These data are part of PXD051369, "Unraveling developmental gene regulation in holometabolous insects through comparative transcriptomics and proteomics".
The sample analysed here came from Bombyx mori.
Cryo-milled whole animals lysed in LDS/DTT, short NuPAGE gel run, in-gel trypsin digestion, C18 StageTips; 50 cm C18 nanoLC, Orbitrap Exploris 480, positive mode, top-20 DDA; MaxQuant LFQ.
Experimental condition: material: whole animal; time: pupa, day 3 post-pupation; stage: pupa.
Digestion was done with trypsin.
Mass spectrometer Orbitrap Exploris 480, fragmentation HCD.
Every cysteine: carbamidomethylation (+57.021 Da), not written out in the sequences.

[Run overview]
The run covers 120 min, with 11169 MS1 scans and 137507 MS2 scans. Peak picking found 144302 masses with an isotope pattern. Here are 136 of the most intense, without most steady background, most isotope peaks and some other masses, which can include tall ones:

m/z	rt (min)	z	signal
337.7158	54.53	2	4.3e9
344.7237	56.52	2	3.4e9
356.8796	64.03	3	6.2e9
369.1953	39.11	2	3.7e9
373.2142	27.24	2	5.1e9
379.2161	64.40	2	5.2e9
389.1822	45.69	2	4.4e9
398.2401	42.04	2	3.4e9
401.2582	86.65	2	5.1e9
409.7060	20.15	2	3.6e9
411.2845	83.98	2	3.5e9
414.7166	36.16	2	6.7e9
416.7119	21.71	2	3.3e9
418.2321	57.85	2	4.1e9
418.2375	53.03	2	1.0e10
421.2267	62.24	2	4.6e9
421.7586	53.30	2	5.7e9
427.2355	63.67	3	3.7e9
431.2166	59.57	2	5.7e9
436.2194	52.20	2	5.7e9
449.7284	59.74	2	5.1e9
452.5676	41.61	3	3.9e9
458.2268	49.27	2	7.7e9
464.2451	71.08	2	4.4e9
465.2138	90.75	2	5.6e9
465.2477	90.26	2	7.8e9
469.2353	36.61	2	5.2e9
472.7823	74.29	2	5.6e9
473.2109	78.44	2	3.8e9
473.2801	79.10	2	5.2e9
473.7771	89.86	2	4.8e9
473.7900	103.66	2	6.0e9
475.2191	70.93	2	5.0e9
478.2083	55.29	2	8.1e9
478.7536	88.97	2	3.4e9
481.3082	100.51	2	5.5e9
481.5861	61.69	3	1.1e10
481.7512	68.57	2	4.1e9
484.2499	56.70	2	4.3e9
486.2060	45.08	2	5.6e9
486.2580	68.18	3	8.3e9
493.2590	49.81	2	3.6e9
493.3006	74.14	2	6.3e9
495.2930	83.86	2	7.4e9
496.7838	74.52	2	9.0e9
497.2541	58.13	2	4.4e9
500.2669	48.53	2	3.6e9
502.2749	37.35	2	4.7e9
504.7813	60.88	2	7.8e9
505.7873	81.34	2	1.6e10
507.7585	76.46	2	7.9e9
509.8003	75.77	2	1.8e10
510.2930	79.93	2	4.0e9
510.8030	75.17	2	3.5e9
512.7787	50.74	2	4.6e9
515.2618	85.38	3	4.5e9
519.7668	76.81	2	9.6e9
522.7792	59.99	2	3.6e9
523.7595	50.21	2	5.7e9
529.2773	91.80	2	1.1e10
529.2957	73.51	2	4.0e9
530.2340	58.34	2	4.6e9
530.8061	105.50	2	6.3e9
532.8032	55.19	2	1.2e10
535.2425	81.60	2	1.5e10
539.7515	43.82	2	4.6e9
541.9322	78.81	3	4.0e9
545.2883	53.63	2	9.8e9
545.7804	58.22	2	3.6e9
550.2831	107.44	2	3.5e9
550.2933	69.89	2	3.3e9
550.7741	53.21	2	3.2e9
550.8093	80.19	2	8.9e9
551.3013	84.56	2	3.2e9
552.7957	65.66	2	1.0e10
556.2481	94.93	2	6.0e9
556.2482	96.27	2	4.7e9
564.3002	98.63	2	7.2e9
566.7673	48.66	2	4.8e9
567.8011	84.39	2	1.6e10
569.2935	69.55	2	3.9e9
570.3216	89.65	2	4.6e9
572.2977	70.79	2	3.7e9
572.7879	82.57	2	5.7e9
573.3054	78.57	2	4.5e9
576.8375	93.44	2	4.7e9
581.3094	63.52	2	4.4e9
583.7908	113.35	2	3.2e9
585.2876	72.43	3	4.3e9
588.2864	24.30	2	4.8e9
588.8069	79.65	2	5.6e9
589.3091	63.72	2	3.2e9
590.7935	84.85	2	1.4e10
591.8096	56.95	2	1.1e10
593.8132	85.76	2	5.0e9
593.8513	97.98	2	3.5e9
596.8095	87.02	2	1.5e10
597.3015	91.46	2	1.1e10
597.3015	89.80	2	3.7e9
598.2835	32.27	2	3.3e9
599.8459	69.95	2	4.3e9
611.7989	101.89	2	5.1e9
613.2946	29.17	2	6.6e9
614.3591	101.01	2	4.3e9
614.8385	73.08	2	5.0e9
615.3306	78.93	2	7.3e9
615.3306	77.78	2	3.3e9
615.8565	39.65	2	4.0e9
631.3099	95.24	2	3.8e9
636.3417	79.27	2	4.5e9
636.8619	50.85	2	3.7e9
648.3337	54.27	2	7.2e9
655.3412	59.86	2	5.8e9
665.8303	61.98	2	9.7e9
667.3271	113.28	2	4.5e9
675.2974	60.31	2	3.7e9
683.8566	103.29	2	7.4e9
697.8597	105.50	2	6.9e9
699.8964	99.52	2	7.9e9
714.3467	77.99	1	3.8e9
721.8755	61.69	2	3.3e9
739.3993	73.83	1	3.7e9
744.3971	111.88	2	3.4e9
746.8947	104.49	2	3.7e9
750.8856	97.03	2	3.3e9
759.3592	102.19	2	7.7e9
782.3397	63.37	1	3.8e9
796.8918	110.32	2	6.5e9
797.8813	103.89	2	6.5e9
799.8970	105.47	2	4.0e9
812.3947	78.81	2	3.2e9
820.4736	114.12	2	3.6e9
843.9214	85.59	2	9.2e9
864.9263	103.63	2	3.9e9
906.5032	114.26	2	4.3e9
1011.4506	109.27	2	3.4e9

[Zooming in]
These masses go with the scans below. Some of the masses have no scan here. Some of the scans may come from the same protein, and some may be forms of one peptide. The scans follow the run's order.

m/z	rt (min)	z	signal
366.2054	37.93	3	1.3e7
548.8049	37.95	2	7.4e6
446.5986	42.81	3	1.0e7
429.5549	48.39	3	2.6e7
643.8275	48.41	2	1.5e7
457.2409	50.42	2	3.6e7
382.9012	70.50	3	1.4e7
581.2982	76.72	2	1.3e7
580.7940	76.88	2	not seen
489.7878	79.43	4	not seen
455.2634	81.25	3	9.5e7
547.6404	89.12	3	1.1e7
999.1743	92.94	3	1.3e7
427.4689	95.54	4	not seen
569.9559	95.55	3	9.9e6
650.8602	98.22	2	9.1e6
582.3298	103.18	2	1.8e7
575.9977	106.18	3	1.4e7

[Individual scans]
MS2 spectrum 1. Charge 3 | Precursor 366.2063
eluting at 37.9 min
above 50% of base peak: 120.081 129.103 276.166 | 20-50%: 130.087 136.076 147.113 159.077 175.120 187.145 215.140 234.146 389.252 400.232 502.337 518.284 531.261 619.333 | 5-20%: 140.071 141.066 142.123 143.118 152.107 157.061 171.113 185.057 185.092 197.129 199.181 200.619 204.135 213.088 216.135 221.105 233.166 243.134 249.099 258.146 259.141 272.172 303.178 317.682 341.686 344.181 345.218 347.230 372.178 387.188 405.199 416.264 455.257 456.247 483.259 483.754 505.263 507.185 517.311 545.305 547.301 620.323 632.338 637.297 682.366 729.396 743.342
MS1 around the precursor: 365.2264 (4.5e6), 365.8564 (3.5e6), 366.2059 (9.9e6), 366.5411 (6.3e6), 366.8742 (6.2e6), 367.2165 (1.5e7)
Labelled peaks:
  129.103 y1-H2O
  130.087 y1-NH3
  147.113 y1
  216.135 y2-H2O
  234.146 y2
  347.230 y3
  483.259 y8-H2O++
  483.754 y8-NH3++
  637.297 b5
Suggested sequence: LQHEELLSK
Conf.: 0.90

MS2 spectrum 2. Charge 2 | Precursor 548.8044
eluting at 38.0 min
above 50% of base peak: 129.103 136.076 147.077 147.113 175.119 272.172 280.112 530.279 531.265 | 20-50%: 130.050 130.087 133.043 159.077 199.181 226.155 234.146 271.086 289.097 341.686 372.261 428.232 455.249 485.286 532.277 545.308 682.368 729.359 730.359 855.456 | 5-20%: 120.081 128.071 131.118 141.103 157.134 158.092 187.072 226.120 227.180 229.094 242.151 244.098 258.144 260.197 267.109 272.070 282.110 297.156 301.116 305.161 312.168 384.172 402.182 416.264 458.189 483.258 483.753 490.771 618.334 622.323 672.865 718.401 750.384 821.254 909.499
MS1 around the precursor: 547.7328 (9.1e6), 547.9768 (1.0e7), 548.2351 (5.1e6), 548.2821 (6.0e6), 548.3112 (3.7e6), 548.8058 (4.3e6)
Labelled peaks:
  129.103 y1-H2O
  130.087 y1-NH3
  147.113 y1
  234.146 y2
  242.151 b2
  428.232 y7++
  483.258 y8-H2O++
  483.753 y8-NH3++
  718.401 y6
  750.384 b6
  855.456 y7
Suggested sequence: LQHEELLSK
Conf.: 0.95

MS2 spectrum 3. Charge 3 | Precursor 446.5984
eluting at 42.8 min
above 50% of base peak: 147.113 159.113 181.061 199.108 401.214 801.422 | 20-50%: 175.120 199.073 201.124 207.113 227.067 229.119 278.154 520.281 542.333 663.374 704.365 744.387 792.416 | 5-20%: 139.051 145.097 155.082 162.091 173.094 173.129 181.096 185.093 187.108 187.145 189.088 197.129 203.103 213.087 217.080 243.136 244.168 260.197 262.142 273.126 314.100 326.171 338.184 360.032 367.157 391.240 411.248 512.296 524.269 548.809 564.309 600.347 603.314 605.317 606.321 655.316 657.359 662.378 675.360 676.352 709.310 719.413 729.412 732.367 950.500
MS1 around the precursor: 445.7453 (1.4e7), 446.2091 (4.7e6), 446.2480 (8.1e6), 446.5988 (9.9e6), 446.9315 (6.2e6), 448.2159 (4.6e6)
Labelled peaks:
  147.113 y1
  201.124 a2
  229.119 b2
  260.197 y2
  709.310 b6
  950.500 b8
Suggested sequence: LDEHVDIKKLK
Conf.: 0.55
Also possible: something else (confidence 0.45)

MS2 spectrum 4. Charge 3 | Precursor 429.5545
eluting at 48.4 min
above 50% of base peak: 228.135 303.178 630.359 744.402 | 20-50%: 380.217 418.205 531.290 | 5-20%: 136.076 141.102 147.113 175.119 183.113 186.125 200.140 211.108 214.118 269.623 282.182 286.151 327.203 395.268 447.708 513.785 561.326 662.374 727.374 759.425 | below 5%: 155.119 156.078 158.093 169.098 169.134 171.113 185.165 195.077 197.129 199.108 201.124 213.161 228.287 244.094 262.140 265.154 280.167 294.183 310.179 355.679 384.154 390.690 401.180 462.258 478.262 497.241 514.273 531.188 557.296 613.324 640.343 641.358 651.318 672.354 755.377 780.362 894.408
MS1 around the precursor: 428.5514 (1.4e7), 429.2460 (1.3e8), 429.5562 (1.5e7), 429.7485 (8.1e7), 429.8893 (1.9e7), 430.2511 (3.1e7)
Labelled peaks:
  147.113 y1
  197.129 y3++
  269.623 b4++
  294.183 y2
  390.690 b6++
  447.708 b7++
  497.241 b8++
  651.318 b5
  780.362 b6
  894.408 b7
Suggested sequence: HREDLENVFK
Conf.: 0.90
Likely interfering peptide: VPTVSIDK, charge 2, m/z 429.75; its peaks: y2 262.140, y4 462.258, y5 561.326, y6 662.374, y7 759.425

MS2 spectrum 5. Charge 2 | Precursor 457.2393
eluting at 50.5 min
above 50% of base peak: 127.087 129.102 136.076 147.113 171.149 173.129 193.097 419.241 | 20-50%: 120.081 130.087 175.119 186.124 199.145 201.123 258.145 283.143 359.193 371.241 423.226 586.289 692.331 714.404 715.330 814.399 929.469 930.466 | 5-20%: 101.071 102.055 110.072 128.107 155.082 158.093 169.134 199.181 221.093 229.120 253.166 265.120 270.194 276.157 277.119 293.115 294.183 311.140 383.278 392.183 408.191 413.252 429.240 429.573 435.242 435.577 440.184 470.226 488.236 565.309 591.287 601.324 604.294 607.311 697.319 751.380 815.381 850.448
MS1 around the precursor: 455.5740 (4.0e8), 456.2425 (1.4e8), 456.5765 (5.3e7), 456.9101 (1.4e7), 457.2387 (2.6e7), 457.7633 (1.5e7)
Labelled peaks:
  102.055 imm E
  120.081 imm F
  129.102 y1-H2O
  130.087 y1-NH3
  136.076 imm Y
  147.113 y1
  171.149 a2
  199.145 b2
  258.145 y2-H2O
  276.157 y2
  392.183 internal VEY
  423.226 y3
  440.184 internal EYF
  586.289 y4
  697.319 y5-H2O
  715.330 y5
  814.399 y6
Suggested sequence: VVEYFEK
Conf.: 0.99
Likely interfering peptide: TVLIEPDK, charge 2, m/z 457.76; its peaks: b2 201.123, y3 359.193, y4 488.236, y5 601.324, y6 714.404

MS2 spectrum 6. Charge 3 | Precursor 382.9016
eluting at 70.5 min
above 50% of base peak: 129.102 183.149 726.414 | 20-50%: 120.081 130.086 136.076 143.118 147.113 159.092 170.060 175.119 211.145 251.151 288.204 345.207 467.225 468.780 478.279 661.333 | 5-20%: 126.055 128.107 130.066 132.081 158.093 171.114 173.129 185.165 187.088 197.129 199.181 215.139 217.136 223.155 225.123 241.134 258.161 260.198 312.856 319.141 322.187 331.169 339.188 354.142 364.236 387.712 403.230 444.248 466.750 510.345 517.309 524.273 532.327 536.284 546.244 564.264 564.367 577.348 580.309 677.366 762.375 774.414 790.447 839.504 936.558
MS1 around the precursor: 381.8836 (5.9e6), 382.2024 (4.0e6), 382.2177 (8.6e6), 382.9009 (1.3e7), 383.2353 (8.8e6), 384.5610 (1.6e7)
Labelled peaks:
  129.102 y1-H2O
  130.086 y1-NH3
  147.113 y1
  183.149 a2
  211.145 b2
  260.198 y2
  312.856 y8+++
  345.207 y9+++
  354.142 internal TDH
  364.236 internal HIL
  387.712 b7++
  444.248 b8++
  467.225 internal ITDH
  468.780 y8++
  510.345 y4
  517.309 y9++
  524.273 internal PPITD
  661.333 internal PPITDH
  677.366 internal PITDHI
  726.414 y6
  774.414 b7
  839.504 y7
  936.558 y8
Suggested sequence: IPPITDHILK
Conf.: 0.99

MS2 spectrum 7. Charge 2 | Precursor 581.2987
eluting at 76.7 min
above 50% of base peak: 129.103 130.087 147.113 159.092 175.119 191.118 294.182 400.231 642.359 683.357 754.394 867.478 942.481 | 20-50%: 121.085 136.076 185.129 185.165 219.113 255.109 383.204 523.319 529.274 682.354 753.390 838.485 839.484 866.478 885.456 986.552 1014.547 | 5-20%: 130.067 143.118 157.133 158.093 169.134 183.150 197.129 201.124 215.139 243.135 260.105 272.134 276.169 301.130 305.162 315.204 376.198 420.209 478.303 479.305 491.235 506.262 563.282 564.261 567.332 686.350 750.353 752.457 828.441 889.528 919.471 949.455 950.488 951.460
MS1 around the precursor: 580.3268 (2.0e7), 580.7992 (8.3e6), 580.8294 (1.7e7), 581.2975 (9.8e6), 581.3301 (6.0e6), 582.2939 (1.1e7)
Labelled peaks:
  158.093 y1-NH3
  159.092 imm W
  175.119 y1
  191.118 a2
  219.113 b2
  301.130 internal GGW
  383.204 y3-NH3
  400.231 y3
  529.274 y4
  642.359 y5
  828.441 y6
  885.456 y7
  942.481 y8
Suggested sequence: AFGGWIEPQR selected as M+1
Conf.: 0.99

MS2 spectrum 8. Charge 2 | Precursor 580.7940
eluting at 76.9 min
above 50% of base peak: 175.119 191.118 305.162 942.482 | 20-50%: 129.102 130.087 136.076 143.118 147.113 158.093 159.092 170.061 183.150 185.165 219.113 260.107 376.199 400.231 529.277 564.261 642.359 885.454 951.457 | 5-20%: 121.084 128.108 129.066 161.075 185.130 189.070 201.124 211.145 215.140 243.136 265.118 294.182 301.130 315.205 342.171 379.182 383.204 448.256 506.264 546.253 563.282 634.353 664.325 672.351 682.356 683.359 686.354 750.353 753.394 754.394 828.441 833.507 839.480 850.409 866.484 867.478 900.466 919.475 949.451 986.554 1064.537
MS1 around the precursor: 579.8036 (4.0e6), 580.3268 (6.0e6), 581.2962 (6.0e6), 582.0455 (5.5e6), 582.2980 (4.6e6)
Labelled peaks:
  158.093 y1-NH3
  159.092 imm W
  175.119 y1
  191.118 a2
  219.113 b2
  301.130 internal GGW
  383.204 y3-NH3
  400.231 y3
  529.277 y4
  642.359 y5
  828.441 y6
  885.454 y7
  942.482 y8
Suggested sequence: AFGGWIEPQR
Conf.: 0.90

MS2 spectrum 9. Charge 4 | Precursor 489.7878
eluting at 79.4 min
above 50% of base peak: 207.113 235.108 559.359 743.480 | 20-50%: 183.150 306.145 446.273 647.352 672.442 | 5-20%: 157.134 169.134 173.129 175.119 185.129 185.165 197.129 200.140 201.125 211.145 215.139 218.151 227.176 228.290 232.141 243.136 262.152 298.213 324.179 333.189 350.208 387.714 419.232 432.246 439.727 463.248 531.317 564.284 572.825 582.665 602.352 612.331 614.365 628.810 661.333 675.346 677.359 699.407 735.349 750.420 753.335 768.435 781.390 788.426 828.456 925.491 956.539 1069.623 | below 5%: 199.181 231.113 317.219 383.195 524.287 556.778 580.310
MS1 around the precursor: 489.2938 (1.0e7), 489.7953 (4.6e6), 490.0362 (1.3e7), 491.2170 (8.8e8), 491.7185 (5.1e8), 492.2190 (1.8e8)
Compared with scan 6, this peptide measures about 809.44 Da heavier. Shared peaks include scan 6's b2 and b7++. Moved by the same mass, divided by the ion's charge: that scan's y1 to 956.539 (y9 here), y2 to 1069.623 (y10 here), y8+++ to 582.665 (y16+++ here).
Labelled peaks:
  183.150 a2
  200.140 y2-H2O
  201.125 y2-NH3
  211.145 b2
  218.151 y2
  317.219 y3
  350.208 y7++
  387.714 b7++
  432.246 y4
  531.317 y5
  582.665 y16+++
  602.352 y6
  699.407 y7
  768.435 y14++
  828.456 y8
  956.539 y9
  1069.623 y10
Suggested sequence: IPPITDHILKEPAVDVAK
Conf.: 0.99
Likely interfering peptide: AYALLLASR, charge 2, m/z 489.29; its peaks: y1 175.119, b2 235.108, y2 262.152, b3 306.145, y3 333.189, b4 419.232, y4 446.273, y5 559.359, y6 672.442, y7 743.480

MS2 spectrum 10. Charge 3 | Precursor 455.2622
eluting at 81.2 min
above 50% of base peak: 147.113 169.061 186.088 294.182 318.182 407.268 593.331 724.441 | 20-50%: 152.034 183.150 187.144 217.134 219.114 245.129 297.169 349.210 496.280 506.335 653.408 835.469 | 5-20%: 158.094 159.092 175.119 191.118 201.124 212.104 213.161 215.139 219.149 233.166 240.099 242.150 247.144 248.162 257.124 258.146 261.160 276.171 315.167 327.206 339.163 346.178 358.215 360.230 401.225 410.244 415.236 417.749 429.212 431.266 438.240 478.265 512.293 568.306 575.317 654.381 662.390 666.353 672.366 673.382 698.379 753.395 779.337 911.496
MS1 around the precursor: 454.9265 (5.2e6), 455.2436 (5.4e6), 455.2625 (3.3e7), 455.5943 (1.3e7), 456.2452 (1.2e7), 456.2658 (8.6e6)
Labelled peaks:
  147.113 y1
  248.162 y2
  258.146 b2
  297.169 y5++
  327.206 a3
  349.210 y3
  478.265 y4-H2O
  496.280 y4
  575.317 y5-H2O
  593.331 y5
  672.366 b6
Suggested sequence: EKPFLGVPFTTK
Conf.: 0.90

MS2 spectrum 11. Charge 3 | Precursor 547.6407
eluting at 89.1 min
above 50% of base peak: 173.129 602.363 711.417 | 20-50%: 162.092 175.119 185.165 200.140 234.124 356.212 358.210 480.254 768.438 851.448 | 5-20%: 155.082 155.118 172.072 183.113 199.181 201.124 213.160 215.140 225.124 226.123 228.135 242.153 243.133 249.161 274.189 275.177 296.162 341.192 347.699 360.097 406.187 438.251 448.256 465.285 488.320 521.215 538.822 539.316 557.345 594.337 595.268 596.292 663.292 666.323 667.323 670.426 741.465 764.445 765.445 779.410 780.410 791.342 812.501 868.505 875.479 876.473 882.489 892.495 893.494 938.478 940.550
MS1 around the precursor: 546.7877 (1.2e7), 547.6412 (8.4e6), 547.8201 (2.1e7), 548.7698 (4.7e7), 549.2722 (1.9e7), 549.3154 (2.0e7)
Labelled peaks:
  200.140 a2
  228.135 b2
  358.210 y4
  557.345 y6
  670.426 y7
  741.465 y8
  812.501 y9
Suggested sequence: NLETELQAALAKPGGK selected as M+1
Conf.: 0.90

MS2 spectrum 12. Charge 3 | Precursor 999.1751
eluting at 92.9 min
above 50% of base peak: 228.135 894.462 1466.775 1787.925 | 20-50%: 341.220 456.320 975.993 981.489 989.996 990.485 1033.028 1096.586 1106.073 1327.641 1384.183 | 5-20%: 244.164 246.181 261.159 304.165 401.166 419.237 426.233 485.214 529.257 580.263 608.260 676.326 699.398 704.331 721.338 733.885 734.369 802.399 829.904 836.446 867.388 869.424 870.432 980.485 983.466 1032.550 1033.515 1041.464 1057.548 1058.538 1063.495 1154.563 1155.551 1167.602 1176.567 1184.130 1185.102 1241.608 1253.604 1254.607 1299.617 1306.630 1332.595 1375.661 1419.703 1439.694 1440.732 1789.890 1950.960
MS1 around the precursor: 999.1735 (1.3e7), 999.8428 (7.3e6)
Labelled peaks:
  228.135 b2
  246.181 y2
  261.159 internal FL
  304.165 internal GVF
  341.220 b3
  401.166 internal LGDD
  456.320 y4
  485.214 internal YPSH
  699.398 y6
  733.885 y13++
  894.462 y16++
  975.993 y17++
  989.996 b19-NH3++
  1032.550 y18++
  1096.586 y9
  1106.073 y19++
  1167.602 y10
  1184.130 y21++
  1241.608 y22++
  1327.641 y24++
  1375.661 y25-NH3++
  1384.183 y25++
  1440.732 y26++
  1466.775 y13
  1787.925 y16
  1950.960 y17
Suggested sequence: NILGDDGVFLYPSHPTTAPYHNEPLVK selected as M+1
Conf.: 0.99

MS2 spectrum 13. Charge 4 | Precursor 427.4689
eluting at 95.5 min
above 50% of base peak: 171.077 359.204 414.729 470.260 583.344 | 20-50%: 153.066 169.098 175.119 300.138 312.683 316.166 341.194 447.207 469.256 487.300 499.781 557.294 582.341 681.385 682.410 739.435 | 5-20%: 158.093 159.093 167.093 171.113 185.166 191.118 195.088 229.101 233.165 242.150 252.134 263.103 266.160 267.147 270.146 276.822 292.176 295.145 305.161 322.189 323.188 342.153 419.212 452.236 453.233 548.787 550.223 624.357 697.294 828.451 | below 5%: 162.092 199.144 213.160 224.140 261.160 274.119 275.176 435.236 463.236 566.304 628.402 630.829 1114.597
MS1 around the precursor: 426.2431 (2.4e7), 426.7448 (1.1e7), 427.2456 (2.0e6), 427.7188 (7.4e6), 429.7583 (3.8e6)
Labelled peaks:
  158.093 y1-NH3
  175.119 y1
  229.101 b2
  276.822 y7+++
  300.138 b3
  312.683 y5++
  316.166 internal PAF
  341.194 y6++
  359.204 y3
  414.729 y7++
  419.212 a4
  447.207 b4
  463.236 internal PAFF
  487.300 y4
  499.781 y9++
  557.294 y10++
  624.357 y5
  630.829 y11++
  681.385 y6
  828.451 y7
Suggested sequence: MPAFFN(+0.98)GIFGHKPSR
Conf.: 0.99

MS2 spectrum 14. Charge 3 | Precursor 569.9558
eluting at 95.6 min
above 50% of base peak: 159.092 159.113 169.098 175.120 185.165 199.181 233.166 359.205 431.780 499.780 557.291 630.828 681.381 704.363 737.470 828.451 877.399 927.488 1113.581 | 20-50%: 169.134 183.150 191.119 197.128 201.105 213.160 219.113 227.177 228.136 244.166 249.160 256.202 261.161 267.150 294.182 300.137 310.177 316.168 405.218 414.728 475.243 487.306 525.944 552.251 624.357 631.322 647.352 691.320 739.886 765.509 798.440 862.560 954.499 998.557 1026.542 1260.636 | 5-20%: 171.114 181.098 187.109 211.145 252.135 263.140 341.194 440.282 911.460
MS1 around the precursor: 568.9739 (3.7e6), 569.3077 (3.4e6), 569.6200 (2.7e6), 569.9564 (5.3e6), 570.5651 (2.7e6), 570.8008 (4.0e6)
Labelled peaks:
  175.120 y1
  201.105 a2
  300.137 b3
  316.168 internal PAF
  341.194 y6++
  359.205 y3
  414.728 y7++
  487.306 y4
  499.780 y9++
  525.944 y14+++
  557.291 y10++
  624.357 y5
  630.828 y11++
  681.381 y6
  704.363 y12++
  739.886 y13++
  828.451 y7
  998.557 y9
  1113.581 y10
  1260.636 y11
Suggested sequence: MPAFFN(+0.98)GIFGHKPSR selected as M+1
Conf.: 0.90

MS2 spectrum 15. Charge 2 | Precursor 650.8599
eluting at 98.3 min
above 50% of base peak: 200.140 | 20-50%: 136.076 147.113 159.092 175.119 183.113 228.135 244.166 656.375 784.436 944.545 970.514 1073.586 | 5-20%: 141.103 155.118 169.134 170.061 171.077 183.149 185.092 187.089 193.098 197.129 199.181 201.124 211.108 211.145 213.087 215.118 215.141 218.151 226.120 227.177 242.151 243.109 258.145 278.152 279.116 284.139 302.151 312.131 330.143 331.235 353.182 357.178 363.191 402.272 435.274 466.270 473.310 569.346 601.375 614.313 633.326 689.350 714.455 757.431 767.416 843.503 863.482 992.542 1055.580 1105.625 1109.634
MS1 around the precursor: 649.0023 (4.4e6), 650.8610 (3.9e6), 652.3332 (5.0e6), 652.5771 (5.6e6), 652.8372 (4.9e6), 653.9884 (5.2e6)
Labelled peaks:
  147.113 y1
  200.140 a2
  201.124 y2-NH3
  211.108 b2-NH3
  218.151 y2
  228.135 b2
  331.235 y3
  357.178 b3
  402.272 y4
  473.310 y5
  601.375 y6
  714.455 y7
  843.503 y8
  944.545 y9
  1055.580 y10-H2O
  1073.586 y10
Suggested sequence: NLETELQAALAK
Conf.: 0.99

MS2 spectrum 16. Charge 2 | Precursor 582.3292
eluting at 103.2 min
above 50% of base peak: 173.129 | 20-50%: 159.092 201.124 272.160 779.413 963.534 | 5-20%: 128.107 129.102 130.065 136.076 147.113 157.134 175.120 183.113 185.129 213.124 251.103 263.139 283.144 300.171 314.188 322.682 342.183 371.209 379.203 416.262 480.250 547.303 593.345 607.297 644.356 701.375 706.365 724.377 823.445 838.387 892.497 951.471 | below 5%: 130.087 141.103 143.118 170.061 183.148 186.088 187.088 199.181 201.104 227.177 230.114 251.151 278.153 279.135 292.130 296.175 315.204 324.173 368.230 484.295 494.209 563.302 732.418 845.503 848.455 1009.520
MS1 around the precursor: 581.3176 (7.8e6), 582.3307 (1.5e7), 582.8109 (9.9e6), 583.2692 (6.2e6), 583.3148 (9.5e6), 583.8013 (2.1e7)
Labelled peaks:
  129.102 y1-H2O
  130.087 y1-NH3
  147.113 y1
  157.134 internal IA-CO
  159.092 imm W
  173.129 a2
  183.113 b2-H2O
  185.129 internal IA
  201.124 b2
  272.160 b3
  278.153 y2
  300.171 internal IW
  371.209 internal AIW
  379.203 y3
  480.250 y4
  484.295 internal IAIW
  779.413 y6
  892.497 y7
  963.534 y8
Suggested sequence: SIAIWLTTMK
Conf.: 0.99
Likely interfering peptide: DYTQFEDFGPMLQR, charge 3, m/z 582.93; its peaks: y1 175.120, y3 416.262, y4 547.303, y5 644.356, y6 701.375

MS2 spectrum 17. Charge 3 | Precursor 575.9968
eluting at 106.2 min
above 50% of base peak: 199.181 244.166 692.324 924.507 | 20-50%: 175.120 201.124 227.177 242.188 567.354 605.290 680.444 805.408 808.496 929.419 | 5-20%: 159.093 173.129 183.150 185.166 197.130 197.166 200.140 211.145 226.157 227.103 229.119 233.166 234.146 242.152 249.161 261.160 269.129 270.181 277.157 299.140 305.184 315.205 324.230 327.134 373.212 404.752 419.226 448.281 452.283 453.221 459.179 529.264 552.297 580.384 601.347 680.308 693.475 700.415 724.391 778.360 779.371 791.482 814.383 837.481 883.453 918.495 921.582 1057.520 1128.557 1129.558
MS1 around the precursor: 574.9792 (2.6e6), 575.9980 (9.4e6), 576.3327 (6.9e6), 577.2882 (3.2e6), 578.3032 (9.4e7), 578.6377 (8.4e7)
Labelled peaks:
  201.124 a2
  229.119 b2
  234.146 y2
  305.184 y3
  324.230 internal PLL
  404.752 b7++
  419.226 y4
  567.354 b5
  605.290 y6
  692.324 y7
  805.408 y8
  808.496 b7
  918.495 y9
  921.582 b8
Suggested sequence: DLKPLLQIISGENASK
Conf.: 0.99

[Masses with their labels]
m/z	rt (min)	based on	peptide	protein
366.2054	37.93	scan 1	LQHEELLSK	THAP-type domain-containing protein (A0A8R2DKJ4)
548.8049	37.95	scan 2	LQHEELLSK	THAP-type domain-containing protein (A0A8R2DKJ4)
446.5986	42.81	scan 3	LDEHVDIKKLK (uncertain)	-
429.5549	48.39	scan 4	HREDLENVFK	Amidase domain-containing protein (A0A8R1WNM2)
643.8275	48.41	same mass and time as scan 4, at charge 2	HREDLENVFK	Amidase domain-containing protein (A0A8R1WNM2)
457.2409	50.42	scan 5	VVEYFEK	Amidase domain-containing protein (A0A8R1WNM2)
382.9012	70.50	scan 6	IPPITDHILK	Amidase domain-containing protein (A0A8R1WNM2)
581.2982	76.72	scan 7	AFGGWIEPQR selected as M+1	Amidase domain-containing protein (A0A8R1WNM2)
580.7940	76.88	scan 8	AFGGWIEPQR	Amidase domain-containing protein (A0A8R1WNM2)
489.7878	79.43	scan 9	IPPITDHILKEPAVDVAK	Amidase domain-containing protein (A0A8R1WNM2)
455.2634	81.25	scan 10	EKPFLGVPFTTK	Amidase domain-containing protein (A0A8R1WNM2)
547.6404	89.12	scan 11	NLETELQAALAKPGGK selected as M+1	THAP-type domain-containing protein (A0A8R2DKJ4)
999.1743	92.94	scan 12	NILGDDGVFLYPSHPTTAPYHNEPLVK selected as M+1	Amidase domain-containing protein (A0A8R1WNM2)
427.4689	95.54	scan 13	MPAFFN(+0.98)GIFGHKPSR	Amidase domain-containing protein (A0A8R1WNM2)
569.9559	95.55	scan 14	MPAFFN(+0.98)GIFGHKPSR selected as M+1	Amidase domain-containing protein (A0A8R1WNM2)
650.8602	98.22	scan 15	NLETELQAALAK	THAP-type domain-containing protein (A0A8R2DKJ4)
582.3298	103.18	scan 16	SIAIWLTTMK	Amidase domain-containing protein (A0A8R1WNM2)
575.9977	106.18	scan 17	DLKPLLQIISGENASK	Amidase domain-containing protein (A0A8R1WNM2)

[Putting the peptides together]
- Scans 1, 2, 11 and 15: 3 peptides of THAP-type domain-containing protein (A0A8R2DKJ4). These scans cover residues 260-275 and 285-293 of its 420 residues.
- Scans 4, 5, 6, 7, 8, 9, 10, 12, 13, 14, 16 and 17: 10 peptides of Amidase domain-containing protein (A0A8R1WNM2). These scans cover residues 44-61, 123-134, 236-250, 282-297, 336-342, 359-368, 428-464 and 519-528 of its 529 residues.